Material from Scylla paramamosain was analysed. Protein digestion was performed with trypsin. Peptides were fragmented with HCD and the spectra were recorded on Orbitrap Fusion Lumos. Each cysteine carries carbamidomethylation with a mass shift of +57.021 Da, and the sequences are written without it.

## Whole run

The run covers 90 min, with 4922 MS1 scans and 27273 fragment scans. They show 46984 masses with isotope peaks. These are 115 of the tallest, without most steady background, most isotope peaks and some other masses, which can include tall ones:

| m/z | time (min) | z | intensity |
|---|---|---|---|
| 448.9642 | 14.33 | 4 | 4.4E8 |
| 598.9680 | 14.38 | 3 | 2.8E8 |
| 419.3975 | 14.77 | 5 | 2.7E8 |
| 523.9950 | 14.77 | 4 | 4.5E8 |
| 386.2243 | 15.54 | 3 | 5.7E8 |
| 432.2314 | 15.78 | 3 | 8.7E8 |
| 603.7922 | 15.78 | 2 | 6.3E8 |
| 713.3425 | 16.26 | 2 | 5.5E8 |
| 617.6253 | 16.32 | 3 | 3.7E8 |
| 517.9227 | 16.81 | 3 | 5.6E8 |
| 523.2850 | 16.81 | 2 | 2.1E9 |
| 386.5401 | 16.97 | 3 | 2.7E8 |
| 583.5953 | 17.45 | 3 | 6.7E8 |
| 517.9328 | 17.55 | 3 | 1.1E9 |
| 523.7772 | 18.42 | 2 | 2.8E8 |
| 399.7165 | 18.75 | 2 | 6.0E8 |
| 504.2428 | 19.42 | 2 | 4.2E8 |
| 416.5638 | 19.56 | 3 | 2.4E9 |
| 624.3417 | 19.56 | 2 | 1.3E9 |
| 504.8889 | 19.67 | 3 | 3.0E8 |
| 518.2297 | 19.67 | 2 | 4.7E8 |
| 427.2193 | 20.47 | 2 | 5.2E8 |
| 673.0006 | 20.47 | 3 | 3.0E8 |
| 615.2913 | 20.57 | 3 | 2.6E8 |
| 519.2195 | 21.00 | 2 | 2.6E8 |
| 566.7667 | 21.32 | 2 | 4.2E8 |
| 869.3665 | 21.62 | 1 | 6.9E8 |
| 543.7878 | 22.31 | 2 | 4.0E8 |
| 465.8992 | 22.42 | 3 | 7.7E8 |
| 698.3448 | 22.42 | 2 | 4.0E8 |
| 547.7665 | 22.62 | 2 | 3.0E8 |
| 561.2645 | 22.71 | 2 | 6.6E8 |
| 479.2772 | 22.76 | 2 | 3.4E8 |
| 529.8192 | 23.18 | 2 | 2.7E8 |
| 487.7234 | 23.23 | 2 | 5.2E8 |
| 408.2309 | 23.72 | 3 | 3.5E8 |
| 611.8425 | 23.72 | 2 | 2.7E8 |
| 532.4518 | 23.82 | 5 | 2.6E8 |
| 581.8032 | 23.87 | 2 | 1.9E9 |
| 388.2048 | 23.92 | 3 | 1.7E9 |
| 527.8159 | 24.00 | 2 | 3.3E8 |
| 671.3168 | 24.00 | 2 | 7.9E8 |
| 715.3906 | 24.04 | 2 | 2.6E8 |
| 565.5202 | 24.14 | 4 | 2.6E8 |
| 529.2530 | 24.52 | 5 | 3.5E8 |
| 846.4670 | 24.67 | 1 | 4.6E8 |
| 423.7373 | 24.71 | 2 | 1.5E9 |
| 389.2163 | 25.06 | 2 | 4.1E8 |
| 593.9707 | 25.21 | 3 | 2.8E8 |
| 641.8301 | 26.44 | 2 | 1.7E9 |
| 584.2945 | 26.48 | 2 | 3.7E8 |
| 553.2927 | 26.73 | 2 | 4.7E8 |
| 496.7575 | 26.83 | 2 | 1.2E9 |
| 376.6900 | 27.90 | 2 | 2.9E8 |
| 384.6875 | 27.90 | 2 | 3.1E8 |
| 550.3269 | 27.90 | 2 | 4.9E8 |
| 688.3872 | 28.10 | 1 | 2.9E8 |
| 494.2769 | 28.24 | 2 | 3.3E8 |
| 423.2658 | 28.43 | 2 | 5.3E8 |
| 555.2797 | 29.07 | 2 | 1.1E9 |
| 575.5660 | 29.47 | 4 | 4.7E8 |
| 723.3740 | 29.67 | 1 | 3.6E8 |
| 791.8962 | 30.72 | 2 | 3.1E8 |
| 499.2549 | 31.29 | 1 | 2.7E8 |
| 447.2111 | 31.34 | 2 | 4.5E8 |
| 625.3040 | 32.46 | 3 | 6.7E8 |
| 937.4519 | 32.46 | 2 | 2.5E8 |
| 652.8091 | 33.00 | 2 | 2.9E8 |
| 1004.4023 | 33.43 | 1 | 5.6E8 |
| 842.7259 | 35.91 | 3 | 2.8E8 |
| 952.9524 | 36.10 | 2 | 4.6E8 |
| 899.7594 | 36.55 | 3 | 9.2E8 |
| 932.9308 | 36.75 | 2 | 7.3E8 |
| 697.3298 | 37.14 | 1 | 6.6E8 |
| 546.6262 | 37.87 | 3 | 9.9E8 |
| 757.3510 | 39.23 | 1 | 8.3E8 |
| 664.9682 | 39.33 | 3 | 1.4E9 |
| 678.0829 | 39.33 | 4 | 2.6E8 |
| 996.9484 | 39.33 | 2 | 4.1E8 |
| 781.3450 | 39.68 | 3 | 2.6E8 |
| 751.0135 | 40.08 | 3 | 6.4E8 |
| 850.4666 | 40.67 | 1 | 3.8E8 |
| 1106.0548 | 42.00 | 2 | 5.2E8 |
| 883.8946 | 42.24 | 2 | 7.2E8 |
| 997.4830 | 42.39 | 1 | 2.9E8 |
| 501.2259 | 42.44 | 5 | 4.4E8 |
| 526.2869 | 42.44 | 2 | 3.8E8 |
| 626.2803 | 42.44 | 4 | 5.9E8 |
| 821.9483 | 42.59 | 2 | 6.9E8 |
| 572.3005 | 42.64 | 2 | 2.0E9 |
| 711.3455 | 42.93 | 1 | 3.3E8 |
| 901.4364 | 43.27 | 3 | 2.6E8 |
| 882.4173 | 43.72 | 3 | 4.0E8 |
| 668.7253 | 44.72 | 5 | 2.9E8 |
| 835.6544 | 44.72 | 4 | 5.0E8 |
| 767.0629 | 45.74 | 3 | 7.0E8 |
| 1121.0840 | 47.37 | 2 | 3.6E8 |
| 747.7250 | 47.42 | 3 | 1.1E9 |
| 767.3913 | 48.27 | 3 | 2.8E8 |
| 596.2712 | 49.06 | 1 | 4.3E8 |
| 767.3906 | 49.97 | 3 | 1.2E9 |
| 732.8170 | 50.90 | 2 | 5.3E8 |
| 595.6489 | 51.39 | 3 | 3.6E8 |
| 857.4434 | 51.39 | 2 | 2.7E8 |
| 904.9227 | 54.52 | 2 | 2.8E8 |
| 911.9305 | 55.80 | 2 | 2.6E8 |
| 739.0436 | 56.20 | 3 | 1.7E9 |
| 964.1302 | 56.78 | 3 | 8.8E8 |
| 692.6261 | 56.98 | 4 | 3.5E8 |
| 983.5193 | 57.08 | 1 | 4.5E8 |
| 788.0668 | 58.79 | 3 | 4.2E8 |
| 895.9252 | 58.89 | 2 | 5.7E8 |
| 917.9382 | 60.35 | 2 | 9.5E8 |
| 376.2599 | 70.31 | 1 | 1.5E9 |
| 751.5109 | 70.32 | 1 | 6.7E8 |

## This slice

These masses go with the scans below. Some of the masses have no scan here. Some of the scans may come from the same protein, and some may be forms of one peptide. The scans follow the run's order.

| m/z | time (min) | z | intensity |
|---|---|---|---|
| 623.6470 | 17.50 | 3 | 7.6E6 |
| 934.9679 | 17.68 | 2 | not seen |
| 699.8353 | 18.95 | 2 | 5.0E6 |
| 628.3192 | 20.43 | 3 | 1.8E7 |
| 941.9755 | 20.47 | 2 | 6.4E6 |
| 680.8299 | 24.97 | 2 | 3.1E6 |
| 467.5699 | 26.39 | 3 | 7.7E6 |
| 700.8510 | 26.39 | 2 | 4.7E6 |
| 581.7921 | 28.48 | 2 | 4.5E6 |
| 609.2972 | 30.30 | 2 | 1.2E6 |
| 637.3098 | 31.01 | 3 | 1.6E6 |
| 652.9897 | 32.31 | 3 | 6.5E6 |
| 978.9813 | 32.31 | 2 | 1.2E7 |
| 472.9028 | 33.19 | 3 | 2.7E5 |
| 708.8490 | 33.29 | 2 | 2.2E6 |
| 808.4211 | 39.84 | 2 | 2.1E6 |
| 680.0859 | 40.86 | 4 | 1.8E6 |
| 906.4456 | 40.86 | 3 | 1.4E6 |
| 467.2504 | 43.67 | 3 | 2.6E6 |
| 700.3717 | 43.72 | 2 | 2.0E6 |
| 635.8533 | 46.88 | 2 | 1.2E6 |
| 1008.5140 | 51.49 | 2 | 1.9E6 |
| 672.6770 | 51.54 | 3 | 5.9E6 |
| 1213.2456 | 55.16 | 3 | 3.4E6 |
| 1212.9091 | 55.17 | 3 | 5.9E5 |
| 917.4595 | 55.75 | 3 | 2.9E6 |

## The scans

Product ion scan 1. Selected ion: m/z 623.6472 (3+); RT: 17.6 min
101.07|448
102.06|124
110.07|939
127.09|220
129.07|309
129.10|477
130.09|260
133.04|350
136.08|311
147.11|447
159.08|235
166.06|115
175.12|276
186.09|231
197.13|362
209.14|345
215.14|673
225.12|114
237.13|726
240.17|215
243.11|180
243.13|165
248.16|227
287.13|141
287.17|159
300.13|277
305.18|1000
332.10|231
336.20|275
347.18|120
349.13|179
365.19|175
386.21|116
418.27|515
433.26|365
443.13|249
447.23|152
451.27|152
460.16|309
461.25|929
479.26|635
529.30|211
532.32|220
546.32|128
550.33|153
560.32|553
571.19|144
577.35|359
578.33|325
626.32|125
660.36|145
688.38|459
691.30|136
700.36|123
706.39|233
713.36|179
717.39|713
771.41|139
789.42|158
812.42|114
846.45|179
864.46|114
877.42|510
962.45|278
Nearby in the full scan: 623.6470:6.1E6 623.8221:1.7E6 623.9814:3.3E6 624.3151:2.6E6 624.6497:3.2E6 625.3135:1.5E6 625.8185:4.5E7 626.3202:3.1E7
Top candidate: EIVHVQTGQCGNQIGTK
Confidence in the match: 99%
From: a variant or close relative of Tubulin beta chain (O3P69_007050, A0AAW0V141)
Fragment assignments: 101.07 [imm. Q], 102.06 [a1], 110.07 [imm. H], 129.10 [y1-18], 130.09 [y1-17], 133.04 [imm. C(cam)], 147.11 [y1], 159.08 [int. TG], 186.09 [int. GQ], 209.14 [int. VH-28], 215.14 [a2], 225.12 [b2-18], 237.13 [int. VH], 243.11 [int. NQ], 243.13 [b2], 248.16 [y2], 287.13 [int. QTG], 287.17 [y3-18], 300.13 [int. GNQ], 305.18 [y3], 332.10 [int. CGN], 336.20 [int. VHV], 365.19 [int. HVQ], 418.27 [y4], 451.27 [a4], 460.16 [int. QCGN], 461.25 [b4-18], 479.26 [b4], 529.30 [y5-17], 546.32 [y5], 550.33 [a5], 560.32 [b5-18], 578.33 [b5], 660.36 [y6], 688.38 [b6-18], 700.36 [y7-17], 706.39 [b6], 717.39 [y7], 789.42 [b7-18], 846.45 [b8-18], 864.46 [b8], 877.42 [y8]

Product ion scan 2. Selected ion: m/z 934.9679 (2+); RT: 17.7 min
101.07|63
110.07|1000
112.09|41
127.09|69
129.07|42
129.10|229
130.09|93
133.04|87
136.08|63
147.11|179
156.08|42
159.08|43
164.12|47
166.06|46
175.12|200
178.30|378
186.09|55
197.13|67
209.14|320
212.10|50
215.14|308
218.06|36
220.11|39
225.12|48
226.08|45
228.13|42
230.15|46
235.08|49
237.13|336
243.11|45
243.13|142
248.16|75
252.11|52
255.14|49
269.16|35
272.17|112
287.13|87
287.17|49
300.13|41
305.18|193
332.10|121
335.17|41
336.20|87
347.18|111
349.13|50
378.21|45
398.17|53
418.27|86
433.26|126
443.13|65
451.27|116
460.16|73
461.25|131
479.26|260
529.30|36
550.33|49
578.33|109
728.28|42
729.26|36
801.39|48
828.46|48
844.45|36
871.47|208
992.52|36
The same neutral mass as scan 1, at another charge and at about the same time. Shared peaks include that scan's b2, b4, b5, y1, y2, y3 and y4.
Top candidate: EIVHVQTGQCGNQIGTK
Confidence in the match: 99%
From: a variant or close relative of Tubulin beta chain (O3P69_007050, A0AAW0V141)
Fragment assignments: 101.07 [imm. Q], 110.07 [imm. H], 129.10 [y1-18], 130.09 [y1-17], 133.04 [imm. C(cam)], 147.11 [y1], 159.08 [int. TG], 186.09 [int. GQ], 209.14 [int. VH-28], 215.14 [a2], 218.06 [int. CG], 225.12 [b2-18], 228.13 [int. VQ], 230.15 [y2-18], 237.13 [int. VH], 243.11 [int. NQ], 243.13 [b2], 248.16 [y2], 287.13 [int. QTG], 287.17 [y3-18], 300.13 [int. GNQ], 305.18 [y3], 332.10 [int. CGN], 336.20 [int. VHV], 418.27 [y4], 451.27 [a4], 460.16 [int. QCGN], 461.25 [b4-18], 479.26 [b4], 529.30 [y5-17], 550.33 [a5], 578.33 [b5], 992.52 [b9]

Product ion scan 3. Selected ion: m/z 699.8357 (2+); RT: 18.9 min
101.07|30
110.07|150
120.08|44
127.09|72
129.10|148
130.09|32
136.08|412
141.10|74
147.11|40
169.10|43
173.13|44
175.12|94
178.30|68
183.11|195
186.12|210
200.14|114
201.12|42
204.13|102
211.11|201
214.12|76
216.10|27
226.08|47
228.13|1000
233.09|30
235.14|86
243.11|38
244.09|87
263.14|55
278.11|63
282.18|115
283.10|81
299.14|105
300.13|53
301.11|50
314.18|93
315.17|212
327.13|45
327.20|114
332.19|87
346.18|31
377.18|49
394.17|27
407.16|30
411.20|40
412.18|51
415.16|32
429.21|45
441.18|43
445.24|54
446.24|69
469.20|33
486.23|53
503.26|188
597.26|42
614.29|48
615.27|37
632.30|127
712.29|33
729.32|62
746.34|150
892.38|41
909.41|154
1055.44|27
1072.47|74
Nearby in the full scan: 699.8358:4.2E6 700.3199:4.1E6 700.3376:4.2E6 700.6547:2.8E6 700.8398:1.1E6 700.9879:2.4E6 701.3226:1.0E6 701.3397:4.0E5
Top candidate: INVYYNEGNQGK
Confidence in the match: 99%
From: Tubulin beta chain (O3P69_007050, A0AAW0V141)
Fragment assignments: 101.07 [imm. Q], 129.10 [y1-18], 130.09 [y1-17], 136.08 [imm. Y], 147.11 [y1], 186.12 [y2-18], 200.14 [a2], 204.13 [y2], 211.11 [b2-17], 214.12 [int. NV], 216.10 [int. NE-28], 226.08 [int. NE-18], 228.13 [b2], 235.14 [int. VY-28], 243.11 [int. NQ], 244.09 [int. NE], 263.14 [int. VY], 278.11 [int. YN], 283.10 [int. NEG-18], 299.14 [int. YY-28], 300.13 [int. GNQ], 301.11 [int. NEG], 314.18 [y3-18], 315.17 [y3-17], 327.13 [int. YY], 327.20 [b3], 332.19 [y3], 377.18 [int. NVY], 407.16 [int. YNE], 415.16 [int. NEGN], 429.21 [y4-17], 441.18 [int. YYN], 446.24 [y4], 486.23 [y5-17], 503.26 [y5], 614.29 [y6-18], 615.27 [y6-17], 632.30 [y6], 729.32 [y7-17], 746.34 [y7], 892.38 [y8-17], 909.41 [y8], 1055.44 [y9-17], 1072.47 [y9]

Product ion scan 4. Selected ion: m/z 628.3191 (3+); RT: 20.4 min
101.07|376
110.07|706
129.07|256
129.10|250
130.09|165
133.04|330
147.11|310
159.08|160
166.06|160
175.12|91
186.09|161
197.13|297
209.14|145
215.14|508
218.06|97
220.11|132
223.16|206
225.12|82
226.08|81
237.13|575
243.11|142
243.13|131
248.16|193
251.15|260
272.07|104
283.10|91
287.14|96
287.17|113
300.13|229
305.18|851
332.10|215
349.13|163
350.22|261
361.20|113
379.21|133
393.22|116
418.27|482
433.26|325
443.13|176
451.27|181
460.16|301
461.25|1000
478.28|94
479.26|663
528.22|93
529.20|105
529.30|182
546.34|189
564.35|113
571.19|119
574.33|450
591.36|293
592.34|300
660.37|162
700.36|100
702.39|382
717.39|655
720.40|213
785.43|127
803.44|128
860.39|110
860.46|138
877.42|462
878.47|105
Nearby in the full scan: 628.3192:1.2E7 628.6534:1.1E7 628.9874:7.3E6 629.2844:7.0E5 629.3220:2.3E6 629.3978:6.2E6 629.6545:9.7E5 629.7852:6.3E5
Top candidate: EIVHIQTGQCGNQIGTK
Confidence in the match: 99%
From: Tubulin beta chain (O3P69_007050, A0AAW0V141)
Fragment assignments: 101.07 [imm. Q], 110.07 [imm. H], 129.10 [y1-18], 130.09 [y1-17], 133.04 [imm. C(cam)], 147.11 [y1], 159.08 [int. TG], 186.09 [int. GQ], 209.14 [int. VH-28], 215.14 [a2], 218.06 [int. CG], 223.16 [int. HI-28], 225.12 [b2-18], 237.13 [int. VH], 243.11 [int. NQ], 243.13 [b2], 248.16 [y2], 251.15 [int. HI], 287.14 [int. QTG], 287.17 [y3-18], 300.13 [int. GNQ], 305.18 [y3], 332.10 [int. CGN], 350.22 [int. IVH], 379.21 [int. HIQ], 418.27 [y4], 451.27 [a4], 460.16 [int. QCGN], 461.25 [b4-18], 478.28 [int. VHIQ], 479.26 [b4], 529.30 [y5-17], 564.35 [a5], 574.33 [b5-18], 592.34 [b5], 660.37 [y6], 700.36 [y7-17], 702.39 [b6-18], 717.39 [y7], 720.40 [b6], 803.44 [b7-18], 860.39 [y8-17], 860.46 [b8-18], 877.42 [y8], 878.47 [b8]

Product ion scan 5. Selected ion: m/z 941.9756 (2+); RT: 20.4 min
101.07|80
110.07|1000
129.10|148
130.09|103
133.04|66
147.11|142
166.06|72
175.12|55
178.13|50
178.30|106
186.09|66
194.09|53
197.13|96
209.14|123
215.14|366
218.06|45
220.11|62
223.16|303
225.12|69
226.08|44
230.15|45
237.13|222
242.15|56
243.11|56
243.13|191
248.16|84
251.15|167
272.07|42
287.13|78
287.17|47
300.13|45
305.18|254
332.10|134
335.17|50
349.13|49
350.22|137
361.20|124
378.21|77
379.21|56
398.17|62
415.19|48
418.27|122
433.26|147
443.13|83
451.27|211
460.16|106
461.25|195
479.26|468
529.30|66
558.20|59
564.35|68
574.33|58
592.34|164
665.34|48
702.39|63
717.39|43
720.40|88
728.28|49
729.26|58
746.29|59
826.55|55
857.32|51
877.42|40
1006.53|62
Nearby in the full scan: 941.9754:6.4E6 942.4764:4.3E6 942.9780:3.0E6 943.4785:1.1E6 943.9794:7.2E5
The same neutral mass as scan 4, at another charge and at about the same time. Recurring here: that scan's b5, b6, y1, y2, y3, y4, y7 and y8.
Top candidate: EIVHIQTGQCGNQIGTK
Confidence in the match: 99%
From: Tubulin beta chain (O3P69_007050, A0AAW0V141)
Fragment assignments: 101.07 [imm. Q], 110.07 [imm. H], 129.10 [y1-18], 130.09 [y1-17], 133.04 [imm. C(cam)], 147.11 [y1], 186.09 [int. GQ], 209.14 [int. VH-28], 215.14 [a2], 218.06 [int. CG], 223.16 [int. HI-28], 225.12 [b2-18], 230.15 [y2-18], 237.13 [int. VH], 242.15 [int. IQ], 243.11 [int. NQ], 243.13 [b2], 248.16 [y2], 251.15 [int. HI], 287.13 [int. QTG], 287.17 [y3-18], 300.13 [int. GNQ], 305.18 [y3], 332.10 [int. CGN], 350.22 [int. IVH], 379.21 [int. HIQ], 415.19 [int. QTGQ], 418.27 [y4], 451.27 [a4], 460.16 [int. QCGN], 461.25 [b4-18], 479.26 [b4], 529.30 [y5-17], 564.35 [a5], 574.33 [b5-18], 592.34 [b5], 702.39 [b6-18], 717.39 [y7], 720.40 [b6], 877.42 [y8], 1006.53 [b9]

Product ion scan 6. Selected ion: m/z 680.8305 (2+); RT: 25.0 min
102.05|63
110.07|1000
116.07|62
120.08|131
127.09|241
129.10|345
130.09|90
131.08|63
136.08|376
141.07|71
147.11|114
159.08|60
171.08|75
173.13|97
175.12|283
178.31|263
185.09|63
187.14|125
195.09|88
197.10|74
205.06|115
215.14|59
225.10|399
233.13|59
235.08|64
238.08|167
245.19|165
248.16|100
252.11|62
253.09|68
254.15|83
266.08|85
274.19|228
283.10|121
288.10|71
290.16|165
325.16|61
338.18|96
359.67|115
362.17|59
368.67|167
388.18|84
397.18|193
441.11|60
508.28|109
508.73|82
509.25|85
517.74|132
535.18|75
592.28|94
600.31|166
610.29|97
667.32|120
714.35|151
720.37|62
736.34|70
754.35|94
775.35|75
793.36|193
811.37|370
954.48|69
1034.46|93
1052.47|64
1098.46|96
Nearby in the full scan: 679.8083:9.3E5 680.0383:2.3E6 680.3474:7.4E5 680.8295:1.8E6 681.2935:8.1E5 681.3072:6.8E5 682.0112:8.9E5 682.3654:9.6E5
Top candidate: HSLGGGTGSGM[Oxidation]GTLL
Confidence in the match: 99%
From: Tubulin beta chain (O3P69_007050, A0AAW0V141)
Fragment assignments: 110.07 [imm. H], 197.10 [a2], 225.10 [b2], 245.19 [y2], 325.16 [b8-18^2], 338.18 [b3], 368.67 [b9-18^2], 397.18 [b10-18^2], 509.25 [b6], 592.28 [b7-18], 610.29 [b7], 667.32 [b8], 736.34 [b9-18], 754.35 [b9], 793.36 [b10-18], 811.37 [b10], 1052.47 [b13-64], 1098.46 [b13-18]

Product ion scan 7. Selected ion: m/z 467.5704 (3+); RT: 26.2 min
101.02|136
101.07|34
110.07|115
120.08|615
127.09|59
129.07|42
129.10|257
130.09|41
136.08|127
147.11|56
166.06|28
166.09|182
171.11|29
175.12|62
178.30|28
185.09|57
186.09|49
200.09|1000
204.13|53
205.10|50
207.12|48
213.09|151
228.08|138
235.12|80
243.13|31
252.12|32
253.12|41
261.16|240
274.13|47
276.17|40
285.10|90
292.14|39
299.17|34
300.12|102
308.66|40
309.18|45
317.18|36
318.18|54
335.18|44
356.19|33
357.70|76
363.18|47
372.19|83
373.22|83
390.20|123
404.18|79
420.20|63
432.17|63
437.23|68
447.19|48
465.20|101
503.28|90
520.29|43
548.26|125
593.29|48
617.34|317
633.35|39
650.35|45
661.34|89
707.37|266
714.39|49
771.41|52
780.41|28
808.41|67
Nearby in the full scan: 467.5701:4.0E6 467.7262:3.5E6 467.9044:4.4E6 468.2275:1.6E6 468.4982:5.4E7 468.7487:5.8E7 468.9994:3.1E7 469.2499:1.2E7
Top candidate: AGPHGQLFKPDSF
Confidence in the match: 99%
From: Tubulin beta chain (O3P69_007050, A0AAW0V141)
Fragment assignments: 101.07 [a2], 110.07 [imm. H], 120.08 [imm. F], 129.07 [b2], 166.09 [y1], 253.12 [y2], 292.14 [int. GPH], 299.17 [int. GQL], 300.12 [int. PDS], 335.18 [a4], 363.18 [b4], 420.20 [b5], 447.19 [y4-18], 465.20 [y4], 548.26 [b6], 593.29 [y5], 633.35 [a7], 661.34 [b7], 780.41 [a8], 808.41 [b8]

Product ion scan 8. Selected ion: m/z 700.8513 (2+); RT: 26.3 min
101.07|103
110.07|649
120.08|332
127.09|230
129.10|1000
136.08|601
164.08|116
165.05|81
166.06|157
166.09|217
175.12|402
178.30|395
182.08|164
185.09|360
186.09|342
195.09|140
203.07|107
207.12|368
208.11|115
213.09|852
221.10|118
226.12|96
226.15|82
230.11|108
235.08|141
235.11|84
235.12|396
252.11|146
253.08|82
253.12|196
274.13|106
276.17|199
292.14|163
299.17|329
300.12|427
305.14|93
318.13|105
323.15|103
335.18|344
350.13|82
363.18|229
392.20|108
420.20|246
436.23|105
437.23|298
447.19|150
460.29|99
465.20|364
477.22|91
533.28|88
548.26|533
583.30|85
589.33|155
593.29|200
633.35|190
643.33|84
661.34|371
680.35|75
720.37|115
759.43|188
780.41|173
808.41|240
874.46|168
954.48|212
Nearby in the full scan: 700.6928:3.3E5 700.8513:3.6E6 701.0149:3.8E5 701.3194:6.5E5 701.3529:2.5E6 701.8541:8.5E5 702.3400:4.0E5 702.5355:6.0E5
Same neutral mass as scan 7, at another charge and at about the same time. Shared peaks include scan 7's b5, b6, b7, b8, y1, y2, y4 and y5.
Top candidate: AGPHGQLFKPDSF
Confidence in the match: 99%
From: Tubulin beta chain (O3P69_007050, A0AAW0V141)
Fragment assignments: 101.07 [a2], 110.07 [imm. H], 120.08 [imm. F], 166.09 [y1], 208.11 [b3-18], 226.12 [b3], 235.11 [y2-18], 253.12 [y2], 292.14 [int. GPH], 299.17 [int. GQL], 300.12 [int. PDS], 323.15 [int. HGQ], 335.18 [a4], 350.13 [y3-18], 363.18 [b4], 392.20 [a5], 420.20 [b5], 436.23 [int. HGQL], 447.19 [y4-18], 465.20 [y4], 533.28 [int. PHGQL], 548.26 [b6], 593.29 [y5], 633.35 [a7], 643.33 [b7-18], 661.34 [b7], 680.35 [int. PHGQLF], 780.41 [a8], 808.41 [b8]

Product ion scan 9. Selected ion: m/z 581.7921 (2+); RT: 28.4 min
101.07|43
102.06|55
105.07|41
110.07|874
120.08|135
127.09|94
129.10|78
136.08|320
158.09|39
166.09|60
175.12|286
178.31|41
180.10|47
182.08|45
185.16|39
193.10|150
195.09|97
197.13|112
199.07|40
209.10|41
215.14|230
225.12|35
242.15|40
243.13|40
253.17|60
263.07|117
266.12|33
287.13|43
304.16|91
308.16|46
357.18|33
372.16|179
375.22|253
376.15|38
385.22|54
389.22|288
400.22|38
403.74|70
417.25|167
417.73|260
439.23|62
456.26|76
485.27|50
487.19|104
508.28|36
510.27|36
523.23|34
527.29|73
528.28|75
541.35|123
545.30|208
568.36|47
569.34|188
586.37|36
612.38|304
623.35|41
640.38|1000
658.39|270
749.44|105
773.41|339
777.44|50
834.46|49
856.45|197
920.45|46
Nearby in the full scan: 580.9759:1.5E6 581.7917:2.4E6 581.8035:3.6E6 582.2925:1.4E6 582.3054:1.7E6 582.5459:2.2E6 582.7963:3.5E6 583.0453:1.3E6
Top candidate: ELM[Oxidation]DLQLER
Confidence in the match: 99%
From: a variant or close relative of Tubulin beta chain (O3P69_007050, A0AAW0V141)
Fragment assignments: 101.07 [imm. Q], 102.06 [a1], 158.09 [y1-17], 175.12 [y1], 215.14 [a2], 225.12 [b2-18], 242.15 [int. LQ], 243.13 [b2], 263.07 [int. M[Oxidation]D], 287.13 [y2-17], 304.16 [y2], 357.18 [int. DLQ], 372.16 [b3-18], 376.15 [int. LM[Oxidation]D], 400.22 [y3-17], 417.25 [y3], 487.19 [b4-18], 527.29 [y4-18], 528.28 [y4-17], 545.30 [y4], 640.38 [y5-18], 658.39 [y5], 773.41 [y6], 856.45 [y7-64], 920.45 [y7]

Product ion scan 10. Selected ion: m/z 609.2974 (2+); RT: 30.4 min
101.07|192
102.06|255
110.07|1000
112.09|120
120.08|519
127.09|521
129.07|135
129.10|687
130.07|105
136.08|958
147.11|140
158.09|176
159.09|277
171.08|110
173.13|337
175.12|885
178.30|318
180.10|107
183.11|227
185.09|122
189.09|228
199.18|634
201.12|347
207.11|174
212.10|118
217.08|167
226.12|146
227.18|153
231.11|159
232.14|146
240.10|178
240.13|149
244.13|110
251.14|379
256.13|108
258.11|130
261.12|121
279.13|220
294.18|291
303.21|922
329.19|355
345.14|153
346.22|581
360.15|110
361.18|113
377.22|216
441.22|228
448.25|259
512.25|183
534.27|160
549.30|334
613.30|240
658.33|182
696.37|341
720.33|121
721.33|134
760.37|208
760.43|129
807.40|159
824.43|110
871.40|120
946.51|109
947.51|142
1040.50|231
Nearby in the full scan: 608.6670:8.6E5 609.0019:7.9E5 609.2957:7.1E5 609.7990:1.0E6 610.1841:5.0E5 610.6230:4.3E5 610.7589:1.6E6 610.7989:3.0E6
Top candidate: ISEQFTAM[Oxidation]FK
Confidence in the match: 99%
From: a variant or close relative of Tubulin beta chain (O3P69_007050, A0AAW0V141)
Fragment assignments: 101.07 [imm. Q], 102.06 [imm. E], 120.08 [imm. F], 129.10 [y1-18], 147.11 [y1], 173.13 [a2], 183.11 [b2-18], 201.12 [b2], 294.18 [y2], 377.22 [y3-64], 441.22 [y3], 448.25 [y4-64], 512.25 [y4], 549.30 [y5-64], 613.30 [y5], 696.37 [y6-64], 760.37 [y6], 824.43 [y7-64], 871.40 [y7-17], 1040.50 [y9-64]

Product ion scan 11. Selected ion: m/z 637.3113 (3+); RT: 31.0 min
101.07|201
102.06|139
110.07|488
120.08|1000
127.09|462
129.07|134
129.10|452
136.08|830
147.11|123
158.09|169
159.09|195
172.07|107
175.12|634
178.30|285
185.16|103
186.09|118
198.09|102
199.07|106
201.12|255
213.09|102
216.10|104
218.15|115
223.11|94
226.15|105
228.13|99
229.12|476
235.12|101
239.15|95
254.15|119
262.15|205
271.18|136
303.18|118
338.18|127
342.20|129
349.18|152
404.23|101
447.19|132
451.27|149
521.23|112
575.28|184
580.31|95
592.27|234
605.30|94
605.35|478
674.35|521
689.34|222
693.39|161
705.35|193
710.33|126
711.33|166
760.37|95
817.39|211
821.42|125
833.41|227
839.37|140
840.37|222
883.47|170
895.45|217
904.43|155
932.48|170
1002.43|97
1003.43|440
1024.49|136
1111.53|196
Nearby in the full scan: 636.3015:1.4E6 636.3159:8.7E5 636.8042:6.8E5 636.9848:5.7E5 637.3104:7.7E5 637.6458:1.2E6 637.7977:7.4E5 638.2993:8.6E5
Top candidate: KPDSFVFGQSGAGNNWAK
Confidence in the match: 99%
From: Tubulin beta chain (O3P69_007050, A0AAW0V141)
Fragment assignments: 101.07 [imm. Q], 120.08 [imm. F], 129.10 [y1-18], 147.11 [y1], 159.09 [imm. W], 186.09 [int. GAG], 198.09 [int. SGA-18], 201.12 [y2-17], 216.10 [int. SGA], 218.15 [y2], 226.15 [b2], 404.23 [y3], 447.19 [int. PDSF], 575.28 [b5], 674.35 [b6], 689.34 [y6], 760.37 [y7], 817.39 [y8], 821.42 [b7], 904.43 [y9]

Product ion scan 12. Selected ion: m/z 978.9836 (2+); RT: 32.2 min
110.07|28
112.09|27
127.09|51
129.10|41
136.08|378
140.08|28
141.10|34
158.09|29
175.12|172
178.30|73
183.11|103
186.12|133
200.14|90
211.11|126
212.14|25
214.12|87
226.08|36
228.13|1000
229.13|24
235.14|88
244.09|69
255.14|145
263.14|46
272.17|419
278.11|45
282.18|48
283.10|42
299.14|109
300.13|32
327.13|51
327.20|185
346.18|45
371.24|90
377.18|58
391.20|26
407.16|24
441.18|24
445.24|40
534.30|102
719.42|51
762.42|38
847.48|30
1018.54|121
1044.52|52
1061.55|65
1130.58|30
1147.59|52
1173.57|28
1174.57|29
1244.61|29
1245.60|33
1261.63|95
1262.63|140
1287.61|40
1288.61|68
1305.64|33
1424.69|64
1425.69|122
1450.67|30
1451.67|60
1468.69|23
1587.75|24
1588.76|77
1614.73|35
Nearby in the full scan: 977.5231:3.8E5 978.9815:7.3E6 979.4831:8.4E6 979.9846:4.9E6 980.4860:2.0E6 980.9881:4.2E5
Top candidate: unidentified

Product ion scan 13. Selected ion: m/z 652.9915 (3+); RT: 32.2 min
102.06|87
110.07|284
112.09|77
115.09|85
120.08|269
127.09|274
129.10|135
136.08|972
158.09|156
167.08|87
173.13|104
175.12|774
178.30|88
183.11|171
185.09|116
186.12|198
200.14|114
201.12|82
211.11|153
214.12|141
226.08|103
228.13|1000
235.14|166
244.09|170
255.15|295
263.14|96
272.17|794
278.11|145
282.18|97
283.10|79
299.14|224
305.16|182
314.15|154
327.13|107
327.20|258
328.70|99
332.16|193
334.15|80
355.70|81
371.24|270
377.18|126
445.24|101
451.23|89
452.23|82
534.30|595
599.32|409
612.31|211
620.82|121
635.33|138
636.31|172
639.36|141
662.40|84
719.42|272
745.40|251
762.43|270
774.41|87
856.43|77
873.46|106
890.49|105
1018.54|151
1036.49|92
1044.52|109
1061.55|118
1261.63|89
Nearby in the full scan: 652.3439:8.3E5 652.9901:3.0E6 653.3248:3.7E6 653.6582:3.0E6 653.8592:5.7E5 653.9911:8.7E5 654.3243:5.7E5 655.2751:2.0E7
Against scan 3, this peptide measures about 558.30 Da heavier. Shared peaks include that scan's b2 and b3. Moved by the same mass: that scan's y2 to 762.43 (y6 here), y3 to 890.49 (y7 here), y5 to 1061.55 (y9 here).
Top candidate: INVYYNEGNQGK[Carbamyl]YVPR
Confidence in the match: 85%
Lower-ranked matches: something else (15%)
From: Tubulin beta chain (O3P69_007050, A0AAW0V141)
Fragment assignments: 102.06 [imm. E], 112.09 [imm. R-17], 136.08 [imm. Y], 158.09 [y1-17], 175.12 [y1], 186.12 [y3^2], 200.14 [a2], 211.11 [b2-17], 214.12 [int. NV], 226.08 [int. NE-18], 228.13 [b2], 235.14 [int. VY-28], 244.09 [int. NE], 255.15 [y2-17], 263.14 [int. VY], 272.17 [y2], 278.11 [int. YN], 299.14 [int. YY-28], 327.13 [int. YY], 327.20 [b3], 371.24 [y3], 377.18 [int. NVY], 534.30 [y4], 745.40 [y6-17], 762.43 [y6], 873.46 [y7-17], 890.49 [y7], 1044.52 [y9-17], 1061.55 [y9]

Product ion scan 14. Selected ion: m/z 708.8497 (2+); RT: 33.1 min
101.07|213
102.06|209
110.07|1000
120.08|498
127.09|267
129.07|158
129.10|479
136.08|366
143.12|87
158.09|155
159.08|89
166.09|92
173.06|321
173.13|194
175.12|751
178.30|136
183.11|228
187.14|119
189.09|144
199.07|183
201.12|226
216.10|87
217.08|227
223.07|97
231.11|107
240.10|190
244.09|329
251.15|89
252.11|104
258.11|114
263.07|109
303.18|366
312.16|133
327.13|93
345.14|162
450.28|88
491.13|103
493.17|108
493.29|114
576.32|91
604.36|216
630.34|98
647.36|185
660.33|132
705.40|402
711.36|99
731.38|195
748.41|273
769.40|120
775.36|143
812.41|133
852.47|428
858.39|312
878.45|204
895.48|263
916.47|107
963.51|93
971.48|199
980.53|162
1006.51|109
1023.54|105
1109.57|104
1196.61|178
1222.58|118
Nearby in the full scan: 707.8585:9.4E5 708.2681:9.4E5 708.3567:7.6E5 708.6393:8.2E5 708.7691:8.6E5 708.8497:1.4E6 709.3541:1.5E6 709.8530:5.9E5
Compared with scan 10, this peptide measures about 199.10 Da heavier. The peaks in common include that scan's b2. Moved by the same mass: that scan's y2 to 493.29 (y3 here), y4 to 711.36 (y5 here), y5 to 812.41 (y6 here).
Top candidate: ISEQFTAM[Oxidation]FK[Carbamyl]R
Confidence in the match: 85%
Lower-ranked matches: something else (15%)
From: a variant or close relative of Tubulin beta chain (O3P69_007050, A0AAW0V141)
Fragment assignments: 101.07 [imm. Q], 102.06 [imm. E], 120.08 [imm. F], 158.09 [y1-17], 173.13 [a2], 175.12 [y1], 183.11 [b2-18], 201.12 [b2], 312.16 [b3-18], 493.29 [y3], 576.32 [y4-64], 647.36 [y5-64], 711.36 [y5], 748.41 [y6-64], 812.41 [y6], 895.48 [y7-64], 1023.54 [y8-64]

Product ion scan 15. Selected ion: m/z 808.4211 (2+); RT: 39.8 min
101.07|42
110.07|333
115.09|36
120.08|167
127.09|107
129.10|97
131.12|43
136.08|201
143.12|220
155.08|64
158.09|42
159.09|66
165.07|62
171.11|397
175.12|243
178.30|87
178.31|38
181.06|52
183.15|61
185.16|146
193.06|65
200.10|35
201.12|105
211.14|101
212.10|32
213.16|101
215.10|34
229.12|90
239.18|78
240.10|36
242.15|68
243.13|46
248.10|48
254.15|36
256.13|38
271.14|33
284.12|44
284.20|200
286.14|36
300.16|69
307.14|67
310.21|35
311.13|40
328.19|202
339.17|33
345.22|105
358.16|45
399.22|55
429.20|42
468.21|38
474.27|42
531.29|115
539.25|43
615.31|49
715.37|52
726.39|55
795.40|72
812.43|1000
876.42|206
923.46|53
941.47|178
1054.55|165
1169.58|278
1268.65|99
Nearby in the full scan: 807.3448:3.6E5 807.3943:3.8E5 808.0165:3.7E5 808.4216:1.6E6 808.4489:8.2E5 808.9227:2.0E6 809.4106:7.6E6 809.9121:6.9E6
Top candidate: AVLVDLEPGTM[Oxidation]EAVR
Confidence in the match: 70%
Lower-ranked matches: something else (30%)
From: a variant or close relative of Tubulin beta chain (O3P69_007050, A0AAW0V141), if the peptide is right
Fragment assignments: 143.12 [a2], 158.09 [y1-17], 171.11 [b2], 175.12 [y1], 256.13 [int. PGT], 284.12 [int. EPG], 284.20 [b3], 300.16 [int. EAV], 328.19 [int. LVD], 345.22 [y3], 358.16 [int. DLE], 474.27 [y4], 715.37 [y7-64], 812.43 [y8-64], 876.42 [y8], 941.47 [y9-64], 1054.55 [y10-64], 1169.58 [y11-64], 1268.65 [y12-64]

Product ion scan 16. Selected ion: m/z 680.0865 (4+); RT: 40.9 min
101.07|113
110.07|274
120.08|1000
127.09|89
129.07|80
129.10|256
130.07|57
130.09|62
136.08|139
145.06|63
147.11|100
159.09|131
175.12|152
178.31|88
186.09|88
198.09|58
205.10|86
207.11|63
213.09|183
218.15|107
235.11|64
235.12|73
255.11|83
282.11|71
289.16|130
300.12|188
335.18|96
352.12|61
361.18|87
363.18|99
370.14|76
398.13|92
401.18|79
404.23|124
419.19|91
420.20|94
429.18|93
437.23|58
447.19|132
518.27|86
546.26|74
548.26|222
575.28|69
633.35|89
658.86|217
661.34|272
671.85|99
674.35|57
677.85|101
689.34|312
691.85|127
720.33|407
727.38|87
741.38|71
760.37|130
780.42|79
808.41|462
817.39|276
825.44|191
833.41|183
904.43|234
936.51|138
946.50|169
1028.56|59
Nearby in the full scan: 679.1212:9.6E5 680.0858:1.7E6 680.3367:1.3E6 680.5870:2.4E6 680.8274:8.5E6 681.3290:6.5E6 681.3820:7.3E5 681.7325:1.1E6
Compared with scan 11, this peptide measures about 807.40 Da heavier. Recurring here: that scan's y1, y2, y3, y6, y7, y8 and y9.
Top candidate: AGPHGQLFKPDSFVFGQSGAGNNWAK
Confidence in the match: 99%
From: Tubulin beta chain (O3P69_007050, A0AAW0V141)
Fragment assignments: 101.07 [a2], 110.07 [imm. H], 120.08 [imm. F], 129.07 [b2], 129.10 [y1-18], 130.09 [y1-17], 145.06 [int. SG], 147.11 [y1], 159.09 [imm. W], 186.09 [int. GQ], 205.10 [int. FG], 207.11 [int. SF-28], 213.09 [int. PD], 218.15 [y2], 235.11 [int. SF], 235.12 [int. PH], 282.11 [int. PDS-18], 300.12 [int. PDS], 335.18 [a4], 363.18 [b4], 404.23 [y3], 420.20 [b5], 447.19 [int. PDSF], 518.27 [y4], 546.26 [int. PDSFV], 548.26 [b6], 633.35 [a7], 661.34 [b7], 689.34 [y6], 691.85 [b13^2], 741.38 [b14^2], 760.37 [y7], 780.42 [a8], 808.41 [b8], 817.39 [y8], 904.43 [y9], 936.51 [b9]
Likely co-fragmented peptide: DGNGAIIPFDEGR, 2+, precursor 680.83. Ions: 175.12 [y1], 361.18 [y3], 720.33 [y6], 833.41 [y7], 946.50 [y8]

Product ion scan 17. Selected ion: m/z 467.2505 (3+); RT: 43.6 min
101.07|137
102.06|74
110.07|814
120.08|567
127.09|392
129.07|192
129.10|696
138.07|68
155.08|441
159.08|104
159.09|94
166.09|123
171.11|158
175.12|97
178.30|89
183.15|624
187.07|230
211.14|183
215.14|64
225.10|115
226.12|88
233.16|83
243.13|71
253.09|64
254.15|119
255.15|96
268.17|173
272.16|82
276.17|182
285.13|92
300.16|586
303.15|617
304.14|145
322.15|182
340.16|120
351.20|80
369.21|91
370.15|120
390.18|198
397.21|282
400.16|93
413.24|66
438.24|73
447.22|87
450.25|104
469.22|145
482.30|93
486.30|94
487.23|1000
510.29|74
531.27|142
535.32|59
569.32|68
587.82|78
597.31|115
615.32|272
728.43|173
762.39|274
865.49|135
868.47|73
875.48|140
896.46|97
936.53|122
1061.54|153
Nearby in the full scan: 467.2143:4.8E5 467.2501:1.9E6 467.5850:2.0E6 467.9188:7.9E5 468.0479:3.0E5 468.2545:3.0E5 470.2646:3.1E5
Top candidate: AGPLGELFKPSHF
Confidence in the match: 99%
From: a variant or close relative of Tubulin beta chain (O3P69_007050, A0AAW0V141)
Fragment assignments: 101.07 [a2], 102.06 [imm. E], 110.07 [imm. H], 120.08 [imm. F], 127.09 [int. GP-28], 129.07 [b2], 155.08 [int. GP], 159.08 [int. GE-28], 166.09 [y1], 171.11 [int. LG], 183.15 [int. PL-28], 187.07 [int. GE], 211.14 [int. PL], 215.14 [int. EL-28], 225.10 [int. SH], 226.12 [b3], 243.13 [int. EL], 268.17 [int. GPL], 276.17 [int. FK], 285.13 [y2-18], 300.16 [int. LGE], 303.15 [y2], 304.14 [int. PSH-18], 322.15 [int. PSH], 390.18 [y3], 397.21 [int. PLGE], 413.24 [int. LGEL], 438.24 [y7^2], 447.22 [int. GELF], 450.25 [int. KPSH], 469.22 [y4-18], 486.30 [int. LFKP], 487.23 [y4], 510.29 [int. PLGEL], 531.27 [y9^2], 587.82 [y10^2], 597.31 [y5-18], 615.32 [y5], 762.39 [y6], 875.48 [y7], 1061.54 [y9]

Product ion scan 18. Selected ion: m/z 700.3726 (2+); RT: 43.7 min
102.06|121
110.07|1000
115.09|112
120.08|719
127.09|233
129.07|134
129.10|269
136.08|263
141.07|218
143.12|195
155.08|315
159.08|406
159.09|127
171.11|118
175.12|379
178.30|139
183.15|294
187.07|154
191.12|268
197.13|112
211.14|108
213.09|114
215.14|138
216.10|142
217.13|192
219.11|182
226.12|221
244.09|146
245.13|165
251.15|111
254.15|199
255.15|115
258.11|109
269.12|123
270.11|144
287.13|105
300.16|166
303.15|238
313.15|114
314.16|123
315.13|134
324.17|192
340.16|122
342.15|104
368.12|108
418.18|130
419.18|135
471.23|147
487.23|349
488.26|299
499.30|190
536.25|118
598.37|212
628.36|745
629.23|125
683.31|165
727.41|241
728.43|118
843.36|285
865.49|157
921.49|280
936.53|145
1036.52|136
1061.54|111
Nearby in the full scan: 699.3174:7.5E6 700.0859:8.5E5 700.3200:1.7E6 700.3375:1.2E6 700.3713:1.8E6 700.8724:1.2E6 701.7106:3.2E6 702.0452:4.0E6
Top candidate: AGPLGELFKPSHF
Confidence in the match: 45%
Lower-ranked matches: something else (55%)
From: a variant or close relative of Tubulin beta chain (O3P69_007050, A0AAW0V141), if the peptide is right
Fragment assignments: 102.06 [imm. E], 110.07 [imm. H], 120.08 [imm. F], 129.07 [b2], 226.12 [b3], 300.16 [int. LGE], 303.15 [y2], 487.23 [y4], 1061.54 [y9]

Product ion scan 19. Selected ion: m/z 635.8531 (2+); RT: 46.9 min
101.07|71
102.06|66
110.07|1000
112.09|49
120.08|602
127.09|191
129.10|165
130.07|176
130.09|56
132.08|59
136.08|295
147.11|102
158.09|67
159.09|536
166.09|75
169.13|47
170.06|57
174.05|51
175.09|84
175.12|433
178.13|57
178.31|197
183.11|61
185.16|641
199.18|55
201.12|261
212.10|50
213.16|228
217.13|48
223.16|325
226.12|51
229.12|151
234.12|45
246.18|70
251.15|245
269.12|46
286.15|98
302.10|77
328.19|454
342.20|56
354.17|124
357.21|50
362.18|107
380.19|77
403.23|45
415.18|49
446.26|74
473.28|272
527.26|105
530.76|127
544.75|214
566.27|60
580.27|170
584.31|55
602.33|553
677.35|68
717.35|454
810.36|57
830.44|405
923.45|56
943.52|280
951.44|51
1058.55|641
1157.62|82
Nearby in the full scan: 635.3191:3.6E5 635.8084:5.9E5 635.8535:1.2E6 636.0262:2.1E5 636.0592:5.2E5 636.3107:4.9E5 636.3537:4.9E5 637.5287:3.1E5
Top candidate: LVDLLDEGLQR
Confidence in the match: 99%
From: Probable arginine--tRNA ligase, cytoplasmic (O3P69_017657, A0AAW0TWP8)
Fragment assignments: 101.07 [imm. Q], 102.06 [imm. E], 112.09 [imm. R-17], 158.09 [y1-17], 175.12 [y1], 185.16 [a2], 201.12 [int. DL-28], 213.16 [b2], 229.12 [int. DL], 286.15 [y2-17], 302.10 [int. DEG], 328.19 [b3], 342.20 [int. DLL], 415.18 [int. LDEG], 473.28 [y4], 584.31 [y5-18], 602.33 [y5], 717.35 [y6], 830.44 [y7], 943.52 [y8], 1058.55 [y9], 1157.62 [y10]

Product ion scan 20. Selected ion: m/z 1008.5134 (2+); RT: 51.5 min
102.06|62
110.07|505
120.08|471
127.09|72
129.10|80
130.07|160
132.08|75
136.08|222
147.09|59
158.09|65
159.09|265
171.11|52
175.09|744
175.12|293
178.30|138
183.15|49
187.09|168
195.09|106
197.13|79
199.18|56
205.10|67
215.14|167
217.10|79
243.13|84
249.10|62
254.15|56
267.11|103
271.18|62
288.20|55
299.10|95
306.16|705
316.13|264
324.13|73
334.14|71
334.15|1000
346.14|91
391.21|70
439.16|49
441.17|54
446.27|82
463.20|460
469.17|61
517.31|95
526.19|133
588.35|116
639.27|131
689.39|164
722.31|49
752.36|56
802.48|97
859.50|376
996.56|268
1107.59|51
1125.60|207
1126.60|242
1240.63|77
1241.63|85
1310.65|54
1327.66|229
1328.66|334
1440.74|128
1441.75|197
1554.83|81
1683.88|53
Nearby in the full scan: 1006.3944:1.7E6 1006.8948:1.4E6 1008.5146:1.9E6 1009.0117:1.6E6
Top candidate: FWEIISDEHGLTAAGTLR
Confidence in the match: 99%
From: a variant or close relative of Tubulin beta chain (O3P69_007050, A0AAW0V141)
Fragment assignments: 102.06 [imm. E], 110.07 [imm. H], 120.08 [imm. F], 158.09 [y1-17], 159.09 [imm. W], 171.11 [int. GL], 175.12 [y1], 195.09 [int. HG], 197.13 [int. LT-18], 215.14 [int. LT], 243.13 [int. EI], 249.10 [int. EH-18], 267.11 [int. EH], 271.18 [y2-17], 288.20 [y2], 306.16 [a2], 316.13 [int. WE], 324.13 [int. EHG], 334.15 [b2], 439.16 [int. DEHG], 446.27 [y4], 463.20 [b3], 469.17 [int. SDEH], 517.31 [y5], 588.35 [y6], 689.39 [y7], 802.48 [y8], 859.50 [y9], 996.56 [y10], 1107.59 [y11-18], 1125.60 [y11], 1126.60 [y11 13C], 1240.63 [y12], 1241.63 [y12 13C], 1327.66 [y13], 1328.66 [y13 13C], 1440.74 [y14], 1441.75 [y14 13C]

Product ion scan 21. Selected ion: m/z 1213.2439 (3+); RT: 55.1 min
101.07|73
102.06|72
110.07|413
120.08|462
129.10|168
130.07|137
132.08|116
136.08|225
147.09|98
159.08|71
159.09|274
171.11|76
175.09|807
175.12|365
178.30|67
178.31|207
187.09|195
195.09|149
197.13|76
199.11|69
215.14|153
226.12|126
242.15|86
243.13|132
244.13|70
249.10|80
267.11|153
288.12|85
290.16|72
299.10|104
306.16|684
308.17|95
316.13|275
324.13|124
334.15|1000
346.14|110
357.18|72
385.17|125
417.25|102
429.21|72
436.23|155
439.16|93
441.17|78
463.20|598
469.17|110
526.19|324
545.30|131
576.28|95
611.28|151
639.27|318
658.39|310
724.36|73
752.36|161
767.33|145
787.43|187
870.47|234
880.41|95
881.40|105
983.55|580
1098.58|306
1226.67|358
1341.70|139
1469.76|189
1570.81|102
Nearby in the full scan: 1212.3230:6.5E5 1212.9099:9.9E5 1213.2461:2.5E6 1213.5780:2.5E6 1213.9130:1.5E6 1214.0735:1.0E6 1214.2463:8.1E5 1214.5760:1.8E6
Top candidate: FWEIISDEHGIQPTGEYTGADKDLM[Oxidation]ELQLER isolated at M+1
Confidence in the match: 90%
From: Tubulin beta chain (O3P69_007050, A0AAW0V141)
Fragment assignments: 101.07 [imm. Q], 102.06 [imm. E], 110.07 [imm. H], 120.08 [imm. F], 136.08 [imm. Y], 159.09 [imm. W], 175.12 [y1], 288.12 [int. TGE], 306.16 [a2], 308.17 [int. HGI], 324.13 [int. EHG], 334.15 [b2], 385.17 [int. PTGE], 417.25 [y3], 429.21 [int. WEI], 436.23 [int. HGIQ], 439.16 [int. DEHG], 463.20 [b3], 469.17 [int. SDEH], 545.30 [y4], 576.28 [b4], 658.39 [y5], 787.43 [y6], 870.47 [y7-64], 983.55 [y8-64], 1098.58 [y9-64], 1226.67 [y10-64], 1341.70 [y11-64], 1469.76 [y13-64], 1570.81 [y14-64]

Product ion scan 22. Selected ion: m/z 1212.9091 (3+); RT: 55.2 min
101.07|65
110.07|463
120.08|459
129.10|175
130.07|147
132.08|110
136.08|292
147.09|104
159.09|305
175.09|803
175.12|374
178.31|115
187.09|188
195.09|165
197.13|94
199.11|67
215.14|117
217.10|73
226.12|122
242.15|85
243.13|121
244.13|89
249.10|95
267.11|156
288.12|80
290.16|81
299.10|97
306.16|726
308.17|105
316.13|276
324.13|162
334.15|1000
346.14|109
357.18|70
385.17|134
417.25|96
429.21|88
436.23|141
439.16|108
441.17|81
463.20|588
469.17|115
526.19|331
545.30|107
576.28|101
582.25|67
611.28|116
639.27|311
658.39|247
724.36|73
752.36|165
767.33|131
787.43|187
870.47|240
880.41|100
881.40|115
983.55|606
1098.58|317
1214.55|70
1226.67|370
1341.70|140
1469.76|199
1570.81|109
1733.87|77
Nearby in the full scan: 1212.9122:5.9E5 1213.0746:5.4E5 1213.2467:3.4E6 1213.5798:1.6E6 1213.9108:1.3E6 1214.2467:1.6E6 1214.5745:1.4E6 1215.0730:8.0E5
Top candidate: FWEIISDEHGIQPTGEYTGADKDLM[Oxidation]ELQLER
Confidence in the match: 90%
From: Tubulin beta chain (O3P69_007050, A0AAW0V141)
Fragment assignments: 101.07 [imm. Q], 110.07 [imm. H], 120.08 [imm. F], 136.08 [imm. Y], 159.09 [imm. W], 175.12 [y1], 288.12 [int. TGE], 306.16 [a2], 308.17 [int. HGI], 324.13 [int. EHG], 334.15 [b2], 385.17 [int. PTGE], 417.25 [y3], 429.21 [int. WEI], 436.23 [int. HGIQ], 439.16 [int. DEHG], 463.20 [b3], 469.17 [int. SDEH], 545.30 [y4], 576.28 [b4], 658.39 [y5], 787.43 [y6], 870.47 [y7-64], 983.55 [y8-64], 1098.58 [y9-64], 1214.55 [b10], 1226.67 [y10-64], 1341.70 [y11-64], 1469.76 [y13-64], 1570.81 [y14-64], 1733.87 [y15-64]

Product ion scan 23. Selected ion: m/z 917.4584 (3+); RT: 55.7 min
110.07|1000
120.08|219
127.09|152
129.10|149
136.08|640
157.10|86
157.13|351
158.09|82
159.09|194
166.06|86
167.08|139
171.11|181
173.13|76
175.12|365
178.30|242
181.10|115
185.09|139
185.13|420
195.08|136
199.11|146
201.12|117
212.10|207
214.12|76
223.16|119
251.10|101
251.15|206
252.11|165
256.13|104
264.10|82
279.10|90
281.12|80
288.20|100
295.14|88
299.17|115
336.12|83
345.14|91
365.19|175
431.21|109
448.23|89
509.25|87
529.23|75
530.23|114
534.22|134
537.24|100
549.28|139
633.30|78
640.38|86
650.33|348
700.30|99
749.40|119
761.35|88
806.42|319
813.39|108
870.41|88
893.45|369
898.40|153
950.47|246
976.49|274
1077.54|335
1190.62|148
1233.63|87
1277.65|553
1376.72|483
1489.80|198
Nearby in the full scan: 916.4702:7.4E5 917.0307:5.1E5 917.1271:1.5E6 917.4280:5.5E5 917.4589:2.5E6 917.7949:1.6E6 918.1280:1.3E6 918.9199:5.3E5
Top candidate: LANPTYGDLNHLVSLTM[Oxidation]SGVTTCLR isolated at M+1
Confidence in the match: 85%
Lower-ranked matches: something else (15%)
From: a variant or close relative of Tubulin beta chain (O3P69_007050, A0AAW0V141)
Fragment assignments: 110.07 [imm. H], 136.08 [imm. Y], 157.13 [a2], 158.09 [y1-17], 175.12 [y1], 185.13 [b2], 288.20 [y2], 299.17 [b3], 336.12 [int. YGD], 365.19 [int. LNH], 431.21 [y3-17], 448.23 [y3], 534.22 [int. PTYGD], 549.28 [y4], 633.30 [y5-17], 650.33 [y5], 749.40 [y6], 806.42 [y7], 893.45 [y8], 976.49 [y9-64], 1077.54 [y10-64], 1190.62 [y11-64], 1277.65 [y12-64], 1376.72 [y13-64], 1489.80 [y14-64]

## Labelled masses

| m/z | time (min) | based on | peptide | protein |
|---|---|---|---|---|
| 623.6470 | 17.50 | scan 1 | EIVHVQTGQCGNQIGTK | a variant or close relative of Tubulin beta chain (A0AAW0V141) |
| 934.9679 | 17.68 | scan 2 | EIVHVQTGQCGNQIGTK | a variant or close relative of Tubulin beta chain (A0AAW0V141) |
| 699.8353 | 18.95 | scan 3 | INVYYNEGNQGK | Tubulin beta chain (A0AAW0V141) |
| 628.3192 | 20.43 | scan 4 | EIVHIQTGQCGNQIGTK | Tubulin beta chain (A0AAW0V141) |
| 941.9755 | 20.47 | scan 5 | EIVHIQTGQCGNQIGTK | Tubulin beta chain (A0AAW0V141) |
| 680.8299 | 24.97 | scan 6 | HSLGGGTGSGM[Oxidation]GTLL | Tubulin beta chain (A0AAW0V141) |
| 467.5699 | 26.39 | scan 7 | AGPHGQLFKPDSF | Tubulin beta chain (A0AAW0V141) |
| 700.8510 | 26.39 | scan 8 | AGPHGQLFKPDSF | Tubulin beta chain (A0AAW0V141) |
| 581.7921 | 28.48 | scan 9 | ELM[Oxidation]DLQLER | a variant or close relative of Tubulin beta chain (A0AAW0V141) |
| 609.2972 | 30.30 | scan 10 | ISEQFTAM[Oxidation]FK | a variant or close relative of Tubulin beta chain (A0AAW0V141) |
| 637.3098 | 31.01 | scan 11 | KPDSFVFGQSGAGNNWAK | Tubulin beta chain (A0AAW0V141) |
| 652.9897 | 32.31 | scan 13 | INVYYNEGNQGK[Carbamyl]YVPR | Tubulin beta chain (A0AAW0V141) |
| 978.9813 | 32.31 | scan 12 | unknown | - |
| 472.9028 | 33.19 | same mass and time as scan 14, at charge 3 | ISEQFTAM[Oxidation]FK[Carbamyl]R | a variant or close relative of Tubulin beta chain (A0AAW0V141) |
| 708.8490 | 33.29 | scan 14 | ISEQFTAM[Oxidation]FK[Carbamyl]R | a variant or close relative of Tubulin beta chain (A0AAW0V141) |
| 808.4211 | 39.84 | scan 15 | AVLVDLEPGTM[Oxidation]EAVR (uncertain) | a variant or close relative of Tubulin beta chain (A0AAW0V141), if the peptide is right |
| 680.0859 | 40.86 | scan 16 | AGPHGQLFKPDSFVFGQSGAGNNWAK | Tubulin beta chain (A0AAW0V141) |
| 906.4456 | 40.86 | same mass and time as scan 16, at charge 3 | AGPHGQLFKPDSFVFGQSGAGNNWAK | Tubulin beta chain (A0AAW0V141) |
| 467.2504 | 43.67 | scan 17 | AGPLGELFKPSHF | a variant or close relative of Tubulin beta chain (A0AAW0V141) |
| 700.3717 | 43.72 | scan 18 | AGPLGELFKPSHF (only a guess) | a variant or close relative of Tubulin beta chain (A0AAW0V141), if the peptide is right |
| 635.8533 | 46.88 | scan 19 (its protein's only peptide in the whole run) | LVDLLDEGLQR | Probable arginine--tRNA ligase, cytoplasmic (A0AAW0TWP8) (rests on one peptide) |
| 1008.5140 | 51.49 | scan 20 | FWEIISDEHGLTAAGTLR | a variant or close relative of Tubulin beta chain (A0AAW0V141) |
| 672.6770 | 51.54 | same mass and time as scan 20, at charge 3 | FWEIISDEHGLTAAGTLR | a variant or close relative of Tubulin beta chain (A0AAW0V141) |
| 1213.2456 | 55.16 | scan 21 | FWEIISDEHGIQPTGEYTGADKDLM[Oxidation]ELQLER isolated at M+1 | Tubulin beta chain (A0AAW0V141) |
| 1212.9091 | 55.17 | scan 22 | FWEIISDEHGIQPTGEYTGADKDLM[Oxidation]ELQLER | Tubulin beta chain (A0AAW0V141) |
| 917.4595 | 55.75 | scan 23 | LANPTYGDLNHLVSLTM[Oxidation]SGVTTCLR isolated at M+1 | a variant or close relative of Tubulin beta chain (A0AAW0V141) |

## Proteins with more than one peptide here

- Scans 1, 2, 3, 4, 5, 6, 7, 8, 9, 10, 11, 13, 14, 16, 17, 20, 21, 22 and 23: 15 peptides of Tubulin beta chain (O3P69_007050, A0AAW0V141) or of its close relatives. Scans 15 and 18 may belong here too.